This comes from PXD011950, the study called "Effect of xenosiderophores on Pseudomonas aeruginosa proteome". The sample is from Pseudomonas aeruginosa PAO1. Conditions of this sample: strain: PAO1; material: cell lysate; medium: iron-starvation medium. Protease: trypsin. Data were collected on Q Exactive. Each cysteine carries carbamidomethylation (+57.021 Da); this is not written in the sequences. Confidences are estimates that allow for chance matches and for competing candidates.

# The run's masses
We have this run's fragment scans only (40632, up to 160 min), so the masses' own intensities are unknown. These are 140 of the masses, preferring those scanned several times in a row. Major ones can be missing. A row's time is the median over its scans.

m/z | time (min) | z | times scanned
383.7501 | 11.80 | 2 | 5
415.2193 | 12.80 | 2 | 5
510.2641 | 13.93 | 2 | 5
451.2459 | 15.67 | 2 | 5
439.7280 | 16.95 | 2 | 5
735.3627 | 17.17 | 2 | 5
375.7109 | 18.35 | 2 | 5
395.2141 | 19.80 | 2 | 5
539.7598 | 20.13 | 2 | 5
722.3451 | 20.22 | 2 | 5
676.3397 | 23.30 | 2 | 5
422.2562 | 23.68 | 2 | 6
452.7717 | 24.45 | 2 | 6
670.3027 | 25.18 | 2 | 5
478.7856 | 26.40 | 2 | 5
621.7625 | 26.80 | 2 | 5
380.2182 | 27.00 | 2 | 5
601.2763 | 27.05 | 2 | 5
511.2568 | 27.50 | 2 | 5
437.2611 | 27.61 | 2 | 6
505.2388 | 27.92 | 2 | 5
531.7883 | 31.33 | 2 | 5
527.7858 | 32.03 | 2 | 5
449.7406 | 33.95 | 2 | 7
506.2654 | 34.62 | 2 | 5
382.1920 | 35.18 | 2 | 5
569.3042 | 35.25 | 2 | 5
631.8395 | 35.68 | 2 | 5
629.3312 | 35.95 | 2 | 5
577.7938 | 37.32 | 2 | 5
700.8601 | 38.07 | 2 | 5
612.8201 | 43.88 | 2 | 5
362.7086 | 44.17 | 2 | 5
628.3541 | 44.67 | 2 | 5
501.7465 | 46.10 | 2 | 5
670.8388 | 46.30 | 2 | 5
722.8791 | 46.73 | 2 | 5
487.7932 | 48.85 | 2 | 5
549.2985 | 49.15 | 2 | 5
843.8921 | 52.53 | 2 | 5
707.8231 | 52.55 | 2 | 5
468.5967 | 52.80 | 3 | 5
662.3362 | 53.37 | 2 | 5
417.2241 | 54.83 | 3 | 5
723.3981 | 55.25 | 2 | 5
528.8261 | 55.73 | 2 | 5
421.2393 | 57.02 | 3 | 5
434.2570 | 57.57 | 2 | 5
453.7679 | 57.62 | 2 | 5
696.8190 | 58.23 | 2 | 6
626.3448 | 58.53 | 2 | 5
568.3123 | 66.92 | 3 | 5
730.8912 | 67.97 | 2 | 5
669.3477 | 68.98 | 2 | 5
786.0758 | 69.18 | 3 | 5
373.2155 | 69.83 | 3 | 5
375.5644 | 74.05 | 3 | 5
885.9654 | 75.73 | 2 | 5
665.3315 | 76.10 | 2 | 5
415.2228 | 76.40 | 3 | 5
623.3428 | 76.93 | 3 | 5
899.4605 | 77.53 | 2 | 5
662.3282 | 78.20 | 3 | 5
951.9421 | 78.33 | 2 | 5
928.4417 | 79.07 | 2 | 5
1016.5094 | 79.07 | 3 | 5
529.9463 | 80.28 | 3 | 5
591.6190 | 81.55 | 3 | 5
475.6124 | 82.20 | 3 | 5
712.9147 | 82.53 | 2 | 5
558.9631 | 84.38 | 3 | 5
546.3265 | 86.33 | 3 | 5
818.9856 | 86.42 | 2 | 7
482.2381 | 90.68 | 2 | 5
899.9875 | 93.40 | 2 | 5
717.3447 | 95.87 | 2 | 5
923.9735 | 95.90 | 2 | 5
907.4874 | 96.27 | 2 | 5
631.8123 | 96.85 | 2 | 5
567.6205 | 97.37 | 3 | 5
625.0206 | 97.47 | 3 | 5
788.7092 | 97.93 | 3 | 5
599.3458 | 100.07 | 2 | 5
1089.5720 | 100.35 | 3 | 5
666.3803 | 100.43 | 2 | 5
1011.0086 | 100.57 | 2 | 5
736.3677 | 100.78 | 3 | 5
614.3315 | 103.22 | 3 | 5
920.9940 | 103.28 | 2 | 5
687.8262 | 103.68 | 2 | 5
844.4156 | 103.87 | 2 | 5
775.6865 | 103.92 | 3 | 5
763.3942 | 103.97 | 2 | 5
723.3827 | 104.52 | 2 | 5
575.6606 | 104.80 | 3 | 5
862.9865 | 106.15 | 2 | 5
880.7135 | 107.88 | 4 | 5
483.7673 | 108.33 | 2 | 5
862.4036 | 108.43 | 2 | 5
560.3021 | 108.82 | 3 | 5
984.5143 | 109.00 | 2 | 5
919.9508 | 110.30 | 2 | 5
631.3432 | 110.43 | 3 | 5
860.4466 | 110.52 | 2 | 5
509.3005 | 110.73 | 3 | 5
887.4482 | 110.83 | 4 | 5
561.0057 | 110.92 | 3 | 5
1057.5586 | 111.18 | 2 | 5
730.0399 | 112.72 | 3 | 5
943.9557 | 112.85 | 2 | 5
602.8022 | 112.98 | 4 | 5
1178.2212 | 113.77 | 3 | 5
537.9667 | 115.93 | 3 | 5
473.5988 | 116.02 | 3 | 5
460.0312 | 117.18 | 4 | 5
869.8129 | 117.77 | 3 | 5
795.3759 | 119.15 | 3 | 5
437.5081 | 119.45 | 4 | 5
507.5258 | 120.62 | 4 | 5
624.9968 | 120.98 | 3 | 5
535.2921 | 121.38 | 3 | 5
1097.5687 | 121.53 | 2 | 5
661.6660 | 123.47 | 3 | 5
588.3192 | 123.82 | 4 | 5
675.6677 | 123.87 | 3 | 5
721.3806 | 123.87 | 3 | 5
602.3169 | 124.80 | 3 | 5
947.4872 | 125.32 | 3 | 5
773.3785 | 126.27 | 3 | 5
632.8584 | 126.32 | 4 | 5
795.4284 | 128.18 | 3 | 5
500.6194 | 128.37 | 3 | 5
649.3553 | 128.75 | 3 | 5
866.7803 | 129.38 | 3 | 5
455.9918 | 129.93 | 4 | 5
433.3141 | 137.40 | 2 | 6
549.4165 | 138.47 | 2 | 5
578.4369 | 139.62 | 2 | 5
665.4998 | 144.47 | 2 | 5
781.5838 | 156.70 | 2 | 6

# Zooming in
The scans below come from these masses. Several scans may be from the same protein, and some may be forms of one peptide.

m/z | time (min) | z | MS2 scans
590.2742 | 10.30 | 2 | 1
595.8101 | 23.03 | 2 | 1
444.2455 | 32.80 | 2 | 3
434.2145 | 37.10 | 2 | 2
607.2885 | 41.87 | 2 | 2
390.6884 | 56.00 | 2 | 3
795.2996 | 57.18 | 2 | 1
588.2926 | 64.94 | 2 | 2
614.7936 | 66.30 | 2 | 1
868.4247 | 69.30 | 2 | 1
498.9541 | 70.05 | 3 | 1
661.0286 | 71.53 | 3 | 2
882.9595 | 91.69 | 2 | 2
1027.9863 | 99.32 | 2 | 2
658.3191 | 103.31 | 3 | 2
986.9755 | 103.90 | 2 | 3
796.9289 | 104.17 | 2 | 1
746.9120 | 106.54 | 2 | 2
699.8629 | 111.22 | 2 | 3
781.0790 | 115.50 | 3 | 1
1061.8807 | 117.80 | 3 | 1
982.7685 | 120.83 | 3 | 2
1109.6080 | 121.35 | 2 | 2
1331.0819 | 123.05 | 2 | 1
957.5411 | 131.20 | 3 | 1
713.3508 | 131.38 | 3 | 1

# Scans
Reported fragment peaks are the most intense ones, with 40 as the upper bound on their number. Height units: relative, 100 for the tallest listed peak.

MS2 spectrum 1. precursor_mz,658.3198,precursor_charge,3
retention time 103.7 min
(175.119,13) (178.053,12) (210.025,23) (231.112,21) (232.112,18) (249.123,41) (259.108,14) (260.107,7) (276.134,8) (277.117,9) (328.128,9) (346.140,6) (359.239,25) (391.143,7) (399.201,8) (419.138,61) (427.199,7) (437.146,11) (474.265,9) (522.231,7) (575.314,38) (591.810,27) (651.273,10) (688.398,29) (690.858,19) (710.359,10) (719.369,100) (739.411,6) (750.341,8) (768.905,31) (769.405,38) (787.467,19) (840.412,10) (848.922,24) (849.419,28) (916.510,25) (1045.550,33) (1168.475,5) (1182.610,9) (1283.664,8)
Matched peaks:
* 175.119 = y1
* 359.239 = y3
* 474.265 = y4
* 575.314 = y5
* 688.398 = y6
* 787.467 = y7
* 916.510 = y8
* 1045.550 = y9
* 1182.610 = y10
* 591.810 = y10 2+
* 1283.664 = y11
* 690.858 = y12 2+
* 719.369 = y13 2+
* 768.905 = y14 2+
* 848.922 = y15 2+
* 277.117 = b2
* 437.146 = b3
* 750.341 = b13 2+
* 710.359 = y13-H2O 2+
* 840.412 = y15-NH3 2+
* 259.108 = b2-H2O
* 419.138 = b3-H2O
* 1168.475 = b10-H2O
* 249.123 = a2
* 232.112 = int. CV-CO
* 260.107 = int. CV
* 769.405 = y14 2+ isotope
* 849.419 = y15 2+ isotope
Suggested sequence: EFCVGPTHEEVITDLAR (0.99)
Protein: Proline--tRNA ligase (proS, Q9I502)

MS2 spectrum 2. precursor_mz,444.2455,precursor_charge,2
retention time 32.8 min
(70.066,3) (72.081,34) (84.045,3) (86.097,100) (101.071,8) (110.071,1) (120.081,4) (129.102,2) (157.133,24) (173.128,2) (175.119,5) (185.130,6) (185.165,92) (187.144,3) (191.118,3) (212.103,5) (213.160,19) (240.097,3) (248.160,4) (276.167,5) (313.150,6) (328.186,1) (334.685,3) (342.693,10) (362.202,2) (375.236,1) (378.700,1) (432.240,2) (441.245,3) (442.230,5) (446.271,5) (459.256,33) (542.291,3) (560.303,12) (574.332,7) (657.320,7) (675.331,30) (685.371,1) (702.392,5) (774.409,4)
Matched peaks:
* 248.160 = y2
* 362.202 = y3
* 459.256 = y4
* 560.303 = y5
* 675.331 = y6
* 213.160 = b2
* 328.186 = b3
* 129.102 = y1-H2O
* 441.245 = y4-H2O
* 442.230 = y4-NH3
* 542.291 = y5-H2O
* 657.320 = y6-H2O
* 378.700 = y7-H2O 2+
* 185.165 = a2
* 212.103 = int. PN
* 313.150 = int. TPN
* 70.066 = immonium P
* 72.081 = immonium V
* 86.097 = immonium L/I
Suggested sequence: LVDTPNTK (0.99)
Protein: Proline--tRNA ligase (proS, Q9I502)

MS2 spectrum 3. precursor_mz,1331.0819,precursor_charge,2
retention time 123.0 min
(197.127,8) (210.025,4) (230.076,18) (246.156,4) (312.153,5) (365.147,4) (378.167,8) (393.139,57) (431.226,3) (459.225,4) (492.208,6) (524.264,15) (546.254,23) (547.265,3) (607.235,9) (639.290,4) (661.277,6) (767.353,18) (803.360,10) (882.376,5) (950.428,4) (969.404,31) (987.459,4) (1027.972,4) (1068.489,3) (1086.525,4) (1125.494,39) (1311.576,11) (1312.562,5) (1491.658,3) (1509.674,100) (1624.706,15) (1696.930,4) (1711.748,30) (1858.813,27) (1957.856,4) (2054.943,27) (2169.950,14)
Matched peaks:
* 246.156 = y2
* 524.264 = y4
* 639.290 = y5
* 767.353 = y6
* 882.376 = y7
* 969.404 = y8
* 1068.489 = y9
* 1125.494 = y10
* 1311.576 = y11
* 1509.674 = y13
* 1624.706 = y14
* 1711.748 = y15
* 1858.813 = y16
* 1957.856 = y17
* 2054.943 = y18
* 1027.972 = y18 2+
* 2169.950 = y19
* 230.076 = b2
* 393.139 = b3
* 492.208 = b4
* 607.235 = b5
* 803.360 = b7
* 950.428 = b8
* 1491.658 = y13-H2O
* 365.147 = a3
* 197.127 = int. PV
* 312.153 = int. VDP
* 378.167 = int. DYV
* 431.226 = int. PVFS
* 459.225 = int. DPVF
* 546.254 = int. PVFSD
Suggested sequence: NDYVDPVFSDPTWGVSDQDMFAR (0.99)
Protein: Sulfatase N-terminal domain-containing protein (PA1689, Q9I338)

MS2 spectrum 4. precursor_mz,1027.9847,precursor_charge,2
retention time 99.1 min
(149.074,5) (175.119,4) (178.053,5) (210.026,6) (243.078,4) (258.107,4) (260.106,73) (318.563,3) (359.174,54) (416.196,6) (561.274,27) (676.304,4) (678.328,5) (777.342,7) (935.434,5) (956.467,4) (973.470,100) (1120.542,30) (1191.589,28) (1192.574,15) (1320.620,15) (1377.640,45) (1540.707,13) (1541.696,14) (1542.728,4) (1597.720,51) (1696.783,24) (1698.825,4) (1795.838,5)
Matched peaks:
* 175.119 = y1
* 561.274 = y5
* 676.304 = y6
* 777.342 = y7
* 973.470 = y9
* 1120.542 = y10
* 1191.589 = y11
* 1320.620 = y12
* 1377.640 = y13
* 1540.707 = y14
* 1597.720 = y15
* 1696.783 = y16
* 1795.838 = y17
* 260.106 = b2
* 359.174 = b3
* 678.328 = b6
* 935.434 = b9
* 243.078 = b2-NH3
* 258.107 = int. GEA
Suggested sequence: MQVVGYGEAFPVTDNASNR (0.99)
Protein: Probable outer membrane protein (PA2900, Q9HZU7)

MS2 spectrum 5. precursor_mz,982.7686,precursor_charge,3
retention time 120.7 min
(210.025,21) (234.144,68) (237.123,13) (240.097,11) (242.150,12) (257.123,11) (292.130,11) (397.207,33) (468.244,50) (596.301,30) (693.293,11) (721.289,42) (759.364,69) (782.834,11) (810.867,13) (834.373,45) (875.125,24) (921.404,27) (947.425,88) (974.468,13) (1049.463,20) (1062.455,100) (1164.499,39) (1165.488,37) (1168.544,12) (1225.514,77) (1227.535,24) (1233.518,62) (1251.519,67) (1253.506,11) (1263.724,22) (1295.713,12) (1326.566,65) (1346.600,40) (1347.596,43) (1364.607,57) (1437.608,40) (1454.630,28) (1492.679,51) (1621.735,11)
Matched peaks:
* 234.144 = y2
* 397.207 = y3
* 468.244 = y4
* 596.301 = y5
* 759.364 = y6
* 947.425 = y8
* 1062.455 = y9
* 1225.514 = y10
* 1326.566 = y11
* 1454.630 = y12
* 721.289 = b6
* 834.373 = b7
* 921.404 = b8
* 1049.463 = b9
* 1164.499 = b10
* 1251.519 = b11
* 1364.607 = b12
* 1492.679 = b13
* 810.867 = b14 2+
* 1437.608 = y12-NH3
* 782.834 = y13-H2O 2+
* 1233.518 = b11-H2O
* 1346.600 = b12-H2O
* 1347.596 = b12-NH3
* 693.293 = a6
* 242.150 = int. LQ
* 257.123 = int. QQ
* 292.130 = int. YQ
Suggested sequence: DAYSFHLSQDSLQQTYDGMYQAYSK (0.99)
Protein: Proline--tRNA ligase (proS, Q9I502)

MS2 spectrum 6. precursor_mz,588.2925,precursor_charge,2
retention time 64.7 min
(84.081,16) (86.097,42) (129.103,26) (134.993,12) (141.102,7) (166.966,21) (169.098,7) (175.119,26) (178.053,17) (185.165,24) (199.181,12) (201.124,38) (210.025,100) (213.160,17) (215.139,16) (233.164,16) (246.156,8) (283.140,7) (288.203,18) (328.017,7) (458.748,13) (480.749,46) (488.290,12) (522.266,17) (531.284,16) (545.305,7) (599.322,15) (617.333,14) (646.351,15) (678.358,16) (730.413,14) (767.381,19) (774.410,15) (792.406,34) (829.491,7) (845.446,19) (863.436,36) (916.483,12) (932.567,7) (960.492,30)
Matched peaks:
* 175.119 = y1
* 288.203 = y2
* 531.284 = y4
* 678.358 = y5
* 792.406 = y6
* 863.436 = y7
* 960.492 = y8
* 480.749 = y8 2+
* 522.266 = y9-H2O 2+
* 283.140 = int. PAN
* 86.097 = immonium L/I
Suggested sequence: GGTPANFNEIR (0.99)
Protein: Type VI secretion system spike protein VgrG1a (vgrG1a, Q9I741) (or a close relative)

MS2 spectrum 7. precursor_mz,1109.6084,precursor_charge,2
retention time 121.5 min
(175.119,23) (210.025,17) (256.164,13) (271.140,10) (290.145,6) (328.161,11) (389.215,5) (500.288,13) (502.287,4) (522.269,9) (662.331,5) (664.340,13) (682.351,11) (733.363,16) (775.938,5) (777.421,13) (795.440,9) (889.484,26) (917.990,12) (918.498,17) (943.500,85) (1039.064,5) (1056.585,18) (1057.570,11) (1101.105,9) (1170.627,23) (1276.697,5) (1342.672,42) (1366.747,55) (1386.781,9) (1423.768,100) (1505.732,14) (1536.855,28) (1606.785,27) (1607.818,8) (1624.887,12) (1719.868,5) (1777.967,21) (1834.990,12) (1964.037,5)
Matched peaks:
* 175.119 = y1
* 290.145 = y2
* 389.215 = y3
* 662.331 = y5
* 733.363 = y6
* 943.500 = y8
* 1056.585 = y9
* 1170.627 = y10
* 1366.747 = y12
* 1423.768 = y13
* 1536.855 = y14
* 1777.967 = y17
* 889.484 = y17 2+
* 1834.990 = y18
* 917.990 = y18 2+
* 256.164 = b3
* 682.351 = b9
* 795.440 = b10
* 664.340 = b9-H2O
* 777.421 = b10-H2O
* 918.498 = y18 2+ isotope
Suggested sequence: AAIGAGPGSLGPVNLPIACIVDR (0.99)
Protein: Proline--tRNA ligase (proS, Q9I502)

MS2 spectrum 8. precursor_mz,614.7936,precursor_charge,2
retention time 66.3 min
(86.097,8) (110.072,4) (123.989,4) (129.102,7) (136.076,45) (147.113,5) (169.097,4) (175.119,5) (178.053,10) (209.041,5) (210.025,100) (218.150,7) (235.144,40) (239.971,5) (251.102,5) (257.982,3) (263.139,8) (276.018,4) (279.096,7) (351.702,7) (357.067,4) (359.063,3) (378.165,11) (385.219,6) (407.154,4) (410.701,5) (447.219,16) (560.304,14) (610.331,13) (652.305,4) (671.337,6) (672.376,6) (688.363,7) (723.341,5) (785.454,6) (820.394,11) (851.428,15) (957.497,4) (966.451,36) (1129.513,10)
Matched peaks:
* 147.113 = y1
* 218.150 = y2
* 447.219 = y5
* 560.304 = y6
* 688.363 = y7
* 851.428 = y8
* 966.451 = y9
* 1129.513 = y10
* 263.139 = b2
* 378.165 = b3
* 129.102 = y1-H2O
* 671.337 = y7-NH3
* 235.144 = a2
* 251.102 = int. YD-CO
* 279.096 = int. YD
* 407.154 = int. DYQ
* 86.097 = immonium L/I
* 136.076 = immonium Y
Suggested sequence: VYDYQLGGDAK (0.99)
Protein: Sulfatase N-terminal domain-containing protein (PA1689, Q9I338)

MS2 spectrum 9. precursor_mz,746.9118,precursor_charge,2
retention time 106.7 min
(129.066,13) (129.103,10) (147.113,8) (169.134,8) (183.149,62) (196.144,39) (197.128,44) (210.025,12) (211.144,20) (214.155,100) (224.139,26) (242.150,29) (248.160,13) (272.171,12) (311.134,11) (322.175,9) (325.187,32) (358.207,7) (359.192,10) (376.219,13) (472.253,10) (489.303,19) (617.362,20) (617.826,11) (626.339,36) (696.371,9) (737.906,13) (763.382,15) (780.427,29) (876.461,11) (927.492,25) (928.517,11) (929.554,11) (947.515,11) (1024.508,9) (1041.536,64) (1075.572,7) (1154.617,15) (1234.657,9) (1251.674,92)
Matched peaks:
* 147.113 = y1
* 248.160 = y2
* 376.219 = y3
* 489.303 = y4
* 617.362 = y5
* 780.427 = y6
* 927.492 = y7
* 1041.536 = y8
* 1154.617 = y9
* 1251.674 = y10
* 626.339 = y10 2+
* 242.150 = b2
* 876.461 = b7
* 129.103 = y1-H2O
* 358.207 = y3-H2O
* 359.192 = y3-NH3
* 1024.508 = y8-NH3
* 1234.657 = y10-NH3
* 617.826 = y10-NH3 2+
* 224.139 = b2-H2O
* 322.175 = b3-NH3
* 696.371 = b6-NH3
* 214.155 = a2
* 737.906 = p-H2O 2+
* 183.149 = int. LP-CO
* 211.144 = int. LP
* 325.187 = int. PIN
* 472.253 = int. PINF
* 763.382 = int. PINFYQ
Suggested sequence: QLPINFYQIQTK (0.99)
Protein: Proline--tRNA ligase (proS, Q9I502)

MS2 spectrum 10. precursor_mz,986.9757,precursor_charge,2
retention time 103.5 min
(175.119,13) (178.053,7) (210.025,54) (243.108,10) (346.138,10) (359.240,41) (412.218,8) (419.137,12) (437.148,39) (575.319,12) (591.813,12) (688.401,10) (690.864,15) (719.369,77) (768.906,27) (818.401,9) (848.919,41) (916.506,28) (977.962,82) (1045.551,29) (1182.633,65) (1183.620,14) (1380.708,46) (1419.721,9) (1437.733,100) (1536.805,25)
Same neutral mass as scan 1, at another charge and at about the same time. Shared peaks include scan 1's y6, y8, y9, y10 2+, y12 2+, y13 2+, y14 2+ and y15 2+.
Matched peaks:
* 175.119 = y1
* 359.240 = y3
* 575.319 = y5
* 688.401 = y6
* 916.506 = y8
* 1045.551 = y9
* 591.813 = y10 2+
* 1380.708 = y12
* 690.864 = y12 2+
* 1437.733 = y13
* 719.369 = y13 2+
* 1536.805 = y14
* 768.906 = y14 2+
* 848.919 = y15 2+
* 437.148 = b3
* 1419.721 = y13-H2O
* 419.137 = b3-H2O
* 977.962 = p-H2O 2+
Suggested sequence: EFCVGPTHEEVITDLAR (0.99)
Protein: Proline--tRNA ligase (proS, Q9I502)

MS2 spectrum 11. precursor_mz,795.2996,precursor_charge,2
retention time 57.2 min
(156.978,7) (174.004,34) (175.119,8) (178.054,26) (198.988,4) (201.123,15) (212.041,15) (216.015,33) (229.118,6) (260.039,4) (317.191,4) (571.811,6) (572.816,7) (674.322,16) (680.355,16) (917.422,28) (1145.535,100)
Matched peaks: no assignments
Suggested sequence: unknown

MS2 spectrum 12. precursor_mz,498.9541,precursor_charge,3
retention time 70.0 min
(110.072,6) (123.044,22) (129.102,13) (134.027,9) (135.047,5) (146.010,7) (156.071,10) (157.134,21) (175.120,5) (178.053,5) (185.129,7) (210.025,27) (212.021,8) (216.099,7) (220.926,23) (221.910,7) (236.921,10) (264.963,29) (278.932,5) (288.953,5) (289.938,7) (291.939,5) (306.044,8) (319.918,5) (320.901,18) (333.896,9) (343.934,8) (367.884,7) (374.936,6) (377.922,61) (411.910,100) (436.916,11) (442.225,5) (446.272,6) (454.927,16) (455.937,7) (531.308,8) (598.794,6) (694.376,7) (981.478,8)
Matched peaks: no assignments
Suggested sequence: unknown

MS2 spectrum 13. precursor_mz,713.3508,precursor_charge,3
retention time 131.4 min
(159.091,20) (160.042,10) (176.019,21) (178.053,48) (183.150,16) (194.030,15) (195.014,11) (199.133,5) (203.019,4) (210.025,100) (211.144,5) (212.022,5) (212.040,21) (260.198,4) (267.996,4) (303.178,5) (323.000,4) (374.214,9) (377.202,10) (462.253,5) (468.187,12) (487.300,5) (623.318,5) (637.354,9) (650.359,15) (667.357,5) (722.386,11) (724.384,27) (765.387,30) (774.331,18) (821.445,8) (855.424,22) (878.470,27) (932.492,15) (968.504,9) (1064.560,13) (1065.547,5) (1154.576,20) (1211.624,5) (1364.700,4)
Matched peaks:
* 377.202 = y3
* 637.354 = y5
* 724.384 = y6
* 855.424 = y7
* 968.504 = y8
* 1154.576 = y10
* 1364.700 = y12
* 774.331 = b7
Suggested sequence: DSESQNLPIGELMSFITEK (0.90)
Protein: Proline--tRNA ligase (proS, Q9I502)

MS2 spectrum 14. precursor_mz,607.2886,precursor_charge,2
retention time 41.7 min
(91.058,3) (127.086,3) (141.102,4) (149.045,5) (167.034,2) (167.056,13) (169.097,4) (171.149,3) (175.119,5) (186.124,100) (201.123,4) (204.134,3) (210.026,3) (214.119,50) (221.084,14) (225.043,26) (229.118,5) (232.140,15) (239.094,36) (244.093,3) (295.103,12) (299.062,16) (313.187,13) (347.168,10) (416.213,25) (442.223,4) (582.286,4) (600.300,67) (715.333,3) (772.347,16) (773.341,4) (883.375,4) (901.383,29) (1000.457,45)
Matched peaks:
* 204.134 = y2
* 416.213 = y4
* 600.300 = y6
* 715.333 = y7
* 772.347 = y8
* 901.383 = y9
* 1000.457 = y10
* 214.119 = b2
* 313.187 = b3
* 582.286 = y6-H2O
* 883.375 = y9-H2O
* 186.124 = a2
* 201.123 = int. VE-CO
* 229.118 = int. VE
Suggested sequence: NVVEGDPSPDGK (0.99)
Protein: Proline--tRNA ligase (proS, Q9I502)

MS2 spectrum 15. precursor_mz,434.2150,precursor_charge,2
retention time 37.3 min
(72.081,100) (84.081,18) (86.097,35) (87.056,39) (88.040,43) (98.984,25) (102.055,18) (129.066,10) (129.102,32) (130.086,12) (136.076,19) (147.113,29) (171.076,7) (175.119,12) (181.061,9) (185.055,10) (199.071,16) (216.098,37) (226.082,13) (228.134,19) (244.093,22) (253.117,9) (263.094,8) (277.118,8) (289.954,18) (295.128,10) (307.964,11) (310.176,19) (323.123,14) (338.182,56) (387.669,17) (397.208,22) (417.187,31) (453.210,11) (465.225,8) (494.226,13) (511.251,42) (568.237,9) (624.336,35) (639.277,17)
Matched peaks:
* 147.113 = y1
* 310.176 = y2
* 397.208 = y3
* 511.251 = y4
* 624.336 = y5
* 244.093 = b2
* 129.102 = y1-H2O
* 130.086 = y1-NH3
* 494.226 = y4-NH3
* 226.082 = b2-H2O
* 453.210 = b4-H2O
* 87.056 = a1
* 216.098 = a2
* 84.081 = immonium K-NH3
* 86.097 = immonium L/I
* 102.055 = immonium E
* 136.076 = immonium Y
Suggested sequence: NELNSYK (0.98)
Protein: Proline--tRNA ligase (proS, Q9I502)

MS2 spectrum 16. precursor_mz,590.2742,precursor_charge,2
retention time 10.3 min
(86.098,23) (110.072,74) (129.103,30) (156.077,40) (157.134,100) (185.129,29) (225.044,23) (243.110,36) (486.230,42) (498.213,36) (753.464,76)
Matched peaks:
* 156.077 = y1
* 243.110 = y2
* 486.230 = y4
* 498.213 = y8 2+
* 185.129 = b2
* 157.134 = a2
* 86.098 = immonium L/I
* 110.072 = immonium H
Suggested sequence: ALDEQHKDSH (0.90)
Protein: Uracil permease (uraA, Q9HVE5)

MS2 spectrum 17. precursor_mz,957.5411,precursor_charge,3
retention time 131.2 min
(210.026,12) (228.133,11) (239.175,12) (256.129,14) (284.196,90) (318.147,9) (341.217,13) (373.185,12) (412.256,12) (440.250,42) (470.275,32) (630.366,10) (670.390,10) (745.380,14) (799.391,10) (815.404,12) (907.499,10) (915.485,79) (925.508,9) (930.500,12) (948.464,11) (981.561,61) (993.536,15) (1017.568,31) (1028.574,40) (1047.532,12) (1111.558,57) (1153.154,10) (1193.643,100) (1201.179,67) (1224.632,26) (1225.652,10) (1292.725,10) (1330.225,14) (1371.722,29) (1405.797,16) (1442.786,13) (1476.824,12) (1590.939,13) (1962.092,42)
Matched peaks:
* 1193.643 = y10
* 1292.725 = y11
* 1405.797 = y12
* 1476.824 = y13
* 1962.092 = y17
* 981.561 = y17 2+
* 1201.179 = y22 2+
* 284.196 = b3
* 470.275 = b4
* 256.129 = int. PSA
* 373.185 = int. PFQ
* 440.250 = int. PSALA
* 670.390 = int. PFQIAL
Suggested sequence: GILWPSALAPFQIALVPLKYETESVK (0.90)
Protein: Proline--tRNA ligase (proS, Q9I502)

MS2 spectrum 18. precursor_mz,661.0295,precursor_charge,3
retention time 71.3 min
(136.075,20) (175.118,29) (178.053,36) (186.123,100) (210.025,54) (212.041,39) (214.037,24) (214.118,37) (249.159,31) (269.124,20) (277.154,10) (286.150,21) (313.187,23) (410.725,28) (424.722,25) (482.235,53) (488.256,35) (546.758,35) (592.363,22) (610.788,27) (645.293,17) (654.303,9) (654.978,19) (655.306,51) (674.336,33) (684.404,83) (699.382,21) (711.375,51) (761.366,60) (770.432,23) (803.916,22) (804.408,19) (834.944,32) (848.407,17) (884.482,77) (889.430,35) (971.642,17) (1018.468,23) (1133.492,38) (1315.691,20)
Compared with scan 14, the neutral mass is about 767.50 Da heavier. The peaks in common include scan 14's b2 and b3. Shifted by that mass: that scan's y2 to 971.642 (y9 here).
Matched peaks:
* 175.118 = y1
* 971.642 = y9
* 592.363 = y11 2+
* 684.404 = y13 2+
* 770.432 = y15 2+
* 834.944 = y16 2+
* 884.482 = y17 2+
* 214.118 = b2
* 313.187 = b3
* 186.123 = a2
Suggested sequence: NVVEGDPSPDGKGTLVIKR (0.90)
Protein: Proline--tRNA ligase (proS, Q9I502)
Further peaks fit a co-eluting peptide: ERPVATGHDEQSWAQNR/3 at m/z 660.98, with b2 286.150, y4 488.256, y5 674.336, b7 711.375, y6 761.366, y7 889.430, y8 1018.468, y9 1133.492

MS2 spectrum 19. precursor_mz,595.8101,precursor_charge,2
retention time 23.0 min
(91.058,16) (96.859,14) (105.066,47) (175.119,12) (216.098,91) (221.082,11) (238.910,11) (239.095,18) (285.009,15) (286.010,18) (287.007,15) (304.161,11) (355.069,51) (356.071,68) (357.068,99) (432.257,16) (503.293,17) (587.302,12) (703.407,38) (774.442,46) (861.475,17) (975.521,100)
Matched peaks:
* 175.119 = y1
* 304.161 = y2
* 432.257 = y3
* 503.293 = y4
* 703.407 = y6
* 774.442 = y7
* 861.475 = y8
* 975.521 = y9
* 216.098 = b2
* 587.302 = p-NH3 2+
Suggested sequence: SQNSASIAKER (0.99)
Protein: Cell division topological specificity factor (minE, Q9HYZ5)

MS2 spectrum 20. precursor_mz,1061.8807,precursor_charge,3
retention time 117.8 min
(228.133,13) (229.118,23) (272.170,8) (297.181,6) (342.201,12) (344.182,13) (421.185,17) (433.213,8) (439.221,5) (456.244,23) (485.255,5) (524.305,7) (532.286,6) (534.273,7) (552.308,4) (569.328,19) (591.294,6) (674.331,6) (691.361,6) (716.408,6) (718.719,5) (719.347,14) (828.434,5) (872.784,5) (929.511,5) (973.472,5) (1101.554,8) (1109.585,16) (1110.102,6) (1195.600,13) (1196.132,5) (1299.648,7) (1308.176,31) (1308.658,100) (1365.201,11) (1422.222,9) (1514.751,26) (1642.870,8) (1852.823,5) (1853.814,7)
Matched peaks:
* 433.213 = y4
* 532.286 = y5
* 716.408 = y7
* 929.511 = y9
* 1514.751 = y15
* 229.118 = b2
* 342.201 = b3
* 456.244 = b4
* 569.328 = b5
* 1299.648 = y26-NH3 2+
* 439.221 = b4-NH3
* 552.308 = b5-NH3
Suggested sequence: DLLNLPEGDTGFGVIKPSGSEQNVAIVSGNR (0.90)
Protein: Sulfatase N-terminal domain-containing protein (PA1689, Q9I338)

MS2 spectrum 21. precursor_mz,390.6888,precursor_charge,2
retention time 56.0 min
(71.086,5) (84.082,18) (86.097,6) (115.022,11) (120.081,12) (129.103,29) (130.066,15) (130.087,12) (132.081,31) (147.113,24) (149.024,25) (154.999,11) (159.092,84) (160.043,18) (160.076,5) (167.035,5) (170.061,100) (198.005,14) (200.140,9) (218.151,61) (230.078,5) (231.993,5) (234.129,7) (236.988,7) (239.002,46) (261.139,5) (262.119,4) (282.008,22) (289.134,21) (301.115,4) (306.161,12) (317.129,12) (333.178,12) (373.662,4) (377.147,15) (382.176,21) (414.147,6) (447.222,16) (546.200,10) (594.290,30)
Matched peaks:
* 147.113 = y1
* 594.290 = y6
* 129.103 = y1-H2O
* 130.087 = y1-NH3
* 289.134 = y6-NH3 2+
* 382.176 = p-NH3 2+
* 84.082 = immonium K-NH3
* 120.081 = immonium F
* 159.092 = immonium W
Suggested sequence: WGADFGK (0.45); or NDNAFAK with an M+1 precursor (0.05); or something else (0.50)
More than one sequence is compatible with the scan.
Protein: ABC transporter substrate-binding protein (hbpA, A0A0F6RPC1), if the peptide is right

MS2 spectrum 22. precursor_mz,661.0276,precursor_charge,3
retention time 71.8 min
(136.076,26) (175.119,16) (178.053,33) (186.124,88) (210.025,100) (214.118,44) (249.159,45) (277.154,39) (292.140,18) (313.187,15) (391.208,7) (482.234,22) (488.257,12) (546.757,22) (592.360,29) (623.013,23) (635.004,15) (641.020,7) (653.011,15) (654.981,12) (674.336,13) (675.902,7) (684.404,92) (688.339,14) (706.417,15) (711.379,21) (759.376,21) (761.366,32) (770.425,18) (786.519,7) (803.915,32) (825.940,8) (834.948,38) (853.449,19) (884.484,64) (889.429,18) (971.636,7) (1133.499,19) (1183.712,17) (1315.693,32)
Same precursor as scan 18 and at about the same time. The peaks in common include that scan's b3, y1, y9, y11 2+, y13 2+, y15 2+, y16 2+ and y17 2+.
Matched peaks:
* 175.119 = y1
* 786.519 = y7
* 971.636 = y9
* 1183.712 = y11
* 592.360 = y11 2+
* 684.404 = y13 2+
* 770.425 = y15 2+
* 834.948 = y16 2+
* 884.484 = y17 2+
* 623.013 = y18 3+
* 214.118 = b2
* 313.187 = b3
* 825.940 = y16-H2O 2+
* 186.124 = a2
Suggested sequence: NVVEGDPSPDGKGTLVIKR (0.90)
Protein: Proline--tRNA ligase (proS, Q9I502)
Further peaks fit a co-eluting peptide: ERPVATGHDEQSWAQNR/3 at m/z 660.98, with y4 488.257, y5 674.336, b7 711.379, y6 761.366, y7 889.429, y9 1133.499

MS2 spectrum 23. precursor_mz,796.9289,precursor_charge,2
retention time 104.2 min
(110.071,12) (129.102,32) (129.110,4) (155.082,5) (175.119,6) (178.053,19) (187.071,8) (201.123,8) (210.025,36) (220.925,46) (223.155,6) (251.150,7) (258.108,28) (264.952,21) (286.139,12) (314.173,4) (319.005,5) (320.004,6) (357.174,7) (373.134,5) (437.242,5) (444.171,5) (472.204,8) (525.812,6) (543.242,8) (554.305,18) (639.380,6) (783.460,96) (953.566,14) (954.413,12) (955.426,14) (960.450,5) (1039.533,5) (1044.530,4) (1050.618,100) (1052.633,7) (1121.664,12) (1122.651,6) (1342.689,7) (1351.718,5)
Matched peaks:
* 783.460 = y7
* 953.566 = y9
* 1050.618 = y10
* 525.812 = y10 2+
* 1121.664 = y11
* 187.071 = b2
* 286.139 = b3
* 472.204 = b5
* 543.242 = b6
* 129.102 = y1-H2O
* 155.082 = int. PG
* 201.123 = int. SL
* 258.108 = int. GEA
* 357.174 = int. VGEA
* 437.242 = int. PPLE
Suggested sequence: ADVGEAPGLPPLESLK (0.90)
Protein: ABC transporter substrate-binding protein (PA2377, Q9I1A2)

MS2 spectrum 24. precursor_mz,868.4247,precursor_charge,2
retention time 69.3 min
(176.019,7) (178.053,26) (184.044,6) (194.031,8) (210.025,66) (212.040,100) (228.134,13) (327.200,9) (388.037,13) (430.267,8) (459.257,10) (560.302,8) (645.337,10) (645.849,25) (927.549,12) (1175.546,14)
Matched peaks:
* 459.257 = y4
* 560.302 = y5
* 645.337 = y11 2+
* 1175.546 = b11
Suggested sequence: GSATEDMRLVDTPNTK with an M+1 precursor (0.60); or something else (0.40)
Protein: Proline--tRNA ligase (proS, Q9I502), if the peptide is right

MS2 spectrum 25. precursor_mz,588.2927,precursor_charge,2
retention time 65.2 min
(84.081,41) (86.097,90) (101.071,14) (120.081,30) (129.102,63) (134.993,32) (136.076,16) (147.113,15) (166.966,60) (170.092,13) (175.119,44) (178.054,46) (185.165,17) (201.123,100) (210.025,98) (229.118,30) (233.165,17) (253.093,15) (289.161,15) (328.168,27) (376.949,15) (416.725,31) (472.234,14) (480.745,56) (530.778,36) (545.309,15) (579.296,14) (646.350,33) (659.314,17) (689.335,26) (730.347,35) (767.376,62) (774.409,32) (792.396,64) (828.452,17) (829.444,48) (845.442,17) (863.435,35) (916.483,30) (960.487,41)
The same precursor as scan 6. Shared peaks include that scan's y1, y6, y7, y8 and y8 2+.
Matched peaks:
* 175.119 = y1
* 792.396 = y6
* 863.435 = y7
* 960.487 = y8
* 480.745 = y8 2+
* 472.234 = y8-NH3 2+
* 86.097 = immonium L/I
* 120.081 = immonium F
Suggested sequence: GGTPANFNEIR (0.90)
Protein: Type VI secretion system spike protein VgrG1a (vgrG1a, Q9I741) (or a close relative)

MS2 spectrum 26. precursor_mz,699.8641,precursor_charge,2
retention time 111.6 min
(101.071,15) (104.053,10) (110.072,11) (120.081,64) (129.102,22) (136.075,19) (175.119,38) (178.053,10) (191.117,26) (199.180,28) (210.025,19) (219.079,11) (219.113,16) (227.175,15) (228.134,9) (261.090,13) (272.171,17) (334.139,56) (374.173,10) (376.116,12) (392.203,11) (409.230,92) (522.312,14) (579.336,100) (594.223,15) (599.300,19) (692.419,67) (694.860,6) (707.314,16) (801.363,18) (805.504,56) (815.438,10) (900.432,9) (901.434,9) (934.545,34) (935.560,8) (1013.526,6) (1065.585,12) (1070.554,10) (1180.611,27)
Matched peaks:
* 175.119 = y1
* 409.230 = y3
* 522.312 = y4
* 579.336 = y5
* 692.419 = y6
* 805.504 = y7
* 934.545 = y8
* 1065.585 = y9
* 1180.611 = y10
* 219.113 = b2
* 334.139 = b3
* 594.223 = b5
* 392.203 = y3-NH3
* 191.117 = a2
* 199.180 = int. LI-CO
* 227.175 = int. LI
* 261.090 = int. ME
* 374.173 = int. MEL
* 376.116 = int. DME
* 104.053 = immonium M
* 110.072 = immonium H
* 120.081 = immonium F
Suggested sequence: FADMELIGIPHR (0.50); or FADMELLGIPHR (0.50)
Leucine and isoleucine cannot be told apart here.
Protein: Proline--tRNA ligase (proS, Q9I502)

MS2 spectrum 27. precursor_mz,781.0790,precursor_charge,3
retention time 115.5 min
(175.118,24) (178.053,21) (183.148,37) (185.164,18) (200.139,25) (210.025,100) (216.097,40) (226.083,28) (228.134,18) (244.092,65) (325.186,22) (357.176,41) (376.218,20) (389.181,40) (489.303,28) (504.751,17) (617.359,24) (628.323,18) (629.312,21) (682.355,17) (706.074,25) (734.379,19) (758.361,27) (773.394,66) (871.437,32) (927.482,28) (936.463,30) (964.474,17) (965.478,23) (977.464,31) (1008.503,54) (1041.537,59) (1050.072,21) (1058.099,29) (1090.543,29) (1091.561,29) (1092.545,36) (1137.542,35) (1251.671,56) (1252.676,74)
Relative to scan 9, this peptide measures about 848.41 Da heavier. The peaks in common include that scan's y3, y4, y5, y7, y8 and y10. Shifted by that mass: that scan's b2 to 1090.543 (b9 here).
Matched peaks:
* 376.218 = y3
* 489.303 = y4
* 617.359 = y5
* 927.482 = y7
* 1041.537 = y8
* 1251.671 = y10
* 244.092 = b2
* 357.176 = b3
* 977.464 = b8
* 1090.543 = b9
* 226.083 = b2-H2O
* 216.097 = a2
* 325.186 = int. PIN
* 1252.676 = y10 isotope
Suggested sequence: NELNSYKQLPINFYQIQTK (0.99)
Protein: Proline--tRNA ligase (proS, Q9I502)

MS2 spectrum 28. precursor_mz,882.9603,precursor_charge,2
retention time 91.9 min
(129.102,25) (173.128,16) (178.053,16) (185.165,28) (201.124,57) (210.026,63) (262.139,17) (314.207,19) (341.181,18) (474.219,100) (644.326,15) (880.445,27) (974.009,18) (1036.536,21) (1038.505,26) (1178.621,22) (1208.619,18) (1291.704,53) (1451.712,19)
Matched peaks:
* 262.139 = y2
* 474.219 = y4
* 644.326 = y6
* 880.445 = y8
* 1036.536 = y10
* 1208.619 = y12
* 1451.712 = y14
* 201.124 = b2
* 314.207 = b3
* 1178.621 = b12
* 1291.704 = b13
* 173.128 = a2
* 341.181 = int. PDK
Suggested sequence: SLLENTAGVVHGIPDKD (0.99)
Protein: Sulfatase N-terminal domain-containing protein (PA1689, Q9I338)

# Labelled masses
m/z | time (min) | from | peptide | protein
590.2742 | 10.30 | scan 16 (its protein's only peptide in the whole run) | ALDEQHKDSH | uraA (rests on one peptide)
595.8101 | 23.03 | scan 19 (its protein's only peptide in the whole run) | SQNSASIAKER | minE (rests on one peptide)
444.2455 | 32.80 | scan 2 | LVDTPNTK | proS
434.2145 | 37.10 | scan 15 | NELNSYK | proS
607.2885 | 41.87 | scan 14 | NVVEGDPSPDGK | proS
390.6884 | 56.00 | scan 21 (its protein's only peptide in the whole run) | WGADFGK (only a guess) | hbpA, if the peptide is right (rests on one peptide)
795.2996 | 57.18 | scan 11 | unassigned | -
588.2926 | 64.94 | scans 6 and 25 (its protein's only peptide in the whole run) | GGTPANFNEIR | vgrG1a (or a close relative) (rests on one peptide)
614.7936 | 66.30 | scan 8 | VYDYQLGGDAK | Sulfatase N-terminal domain-containing protein (Q9I338)
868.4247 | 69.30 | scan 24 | GSATEDMRLVDTPNTK with an M+1 precursor (uncertain) | proS, if the peptide is right
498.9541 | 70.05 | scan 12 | unassigned | -
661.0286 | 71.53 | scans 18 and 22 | NVVEGDPSPDGKGTLVIKR | proS
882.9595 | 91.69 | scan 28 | SLLENTAGVVHGIPDKD | Sulfatase N-terminal domain-containing protein (Q9I338)
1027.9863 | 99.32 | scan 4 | MQVVGYGEAFPVTDNASNR | Probable outer membrane protein (Q9HZU7)
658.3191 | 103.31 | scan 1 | EFCVGPTHEEVITDLAR | proS
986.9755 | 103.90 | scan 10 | EFCVGPTHEEVITDLAR | proS
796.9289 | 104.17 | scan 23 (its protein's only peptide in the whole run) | ADVGEAPGLPPLESLK | ABC transporter substrate-binding protein (Q9I1A2) (rests on one peptide)
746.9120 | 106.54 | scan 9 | QLPINFYQIQTK | proS
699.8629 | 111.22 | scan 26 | FADMELIGIPHR (I or L uncertain) | proS
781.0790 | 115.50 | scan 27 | NELNSYKQLPINFYQIQTK | proS
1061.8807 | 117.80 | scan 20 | DLLNLPEGDTGFGVIKPSGSEQNVAIVSGNR | Sulfatase N-terminal domain-containing protein (Q9I338)
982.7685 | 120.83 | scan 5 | DAYSFHLSQDSLQQTYDGMYQAYSK | proS
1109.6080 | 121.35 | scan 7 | AAIGAGPGSLGPVNLPIACIVDR | proS
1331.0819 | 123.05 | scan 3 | NDYVDPVFSDPTWGVSDQDMFAR | Sulfatase N-terminal domain-containing protein (Q9I338)
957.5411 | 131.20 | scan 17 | GILWPSALAPFQIALVPLKYETESVK | proS
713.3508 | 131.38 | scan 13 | DSESQNLPIGELMSFITEK | proS

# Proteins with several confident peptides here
- Scans 1, 2, 5, 7, 9, 10, 13, 14, 15, 17, 18, 22, 26 and 27: 12 peptides of Proline--tRNA ligase (proS, Q9I502). These scans cover residues 103-138, 159-183, 254-261, 327-349, 387-405, 462-487, 519-530 and 550-568 of its 571 residues. Scan 24 may belong here too.
- Scans 3, 8, 20 and 28: 4 peptides of Sulfatase N-terminal domain-containing protein (PA1689, Q9I338). These scans cover residues 436-458, 605-635, 647-657 and 684-700 of its 700 residues.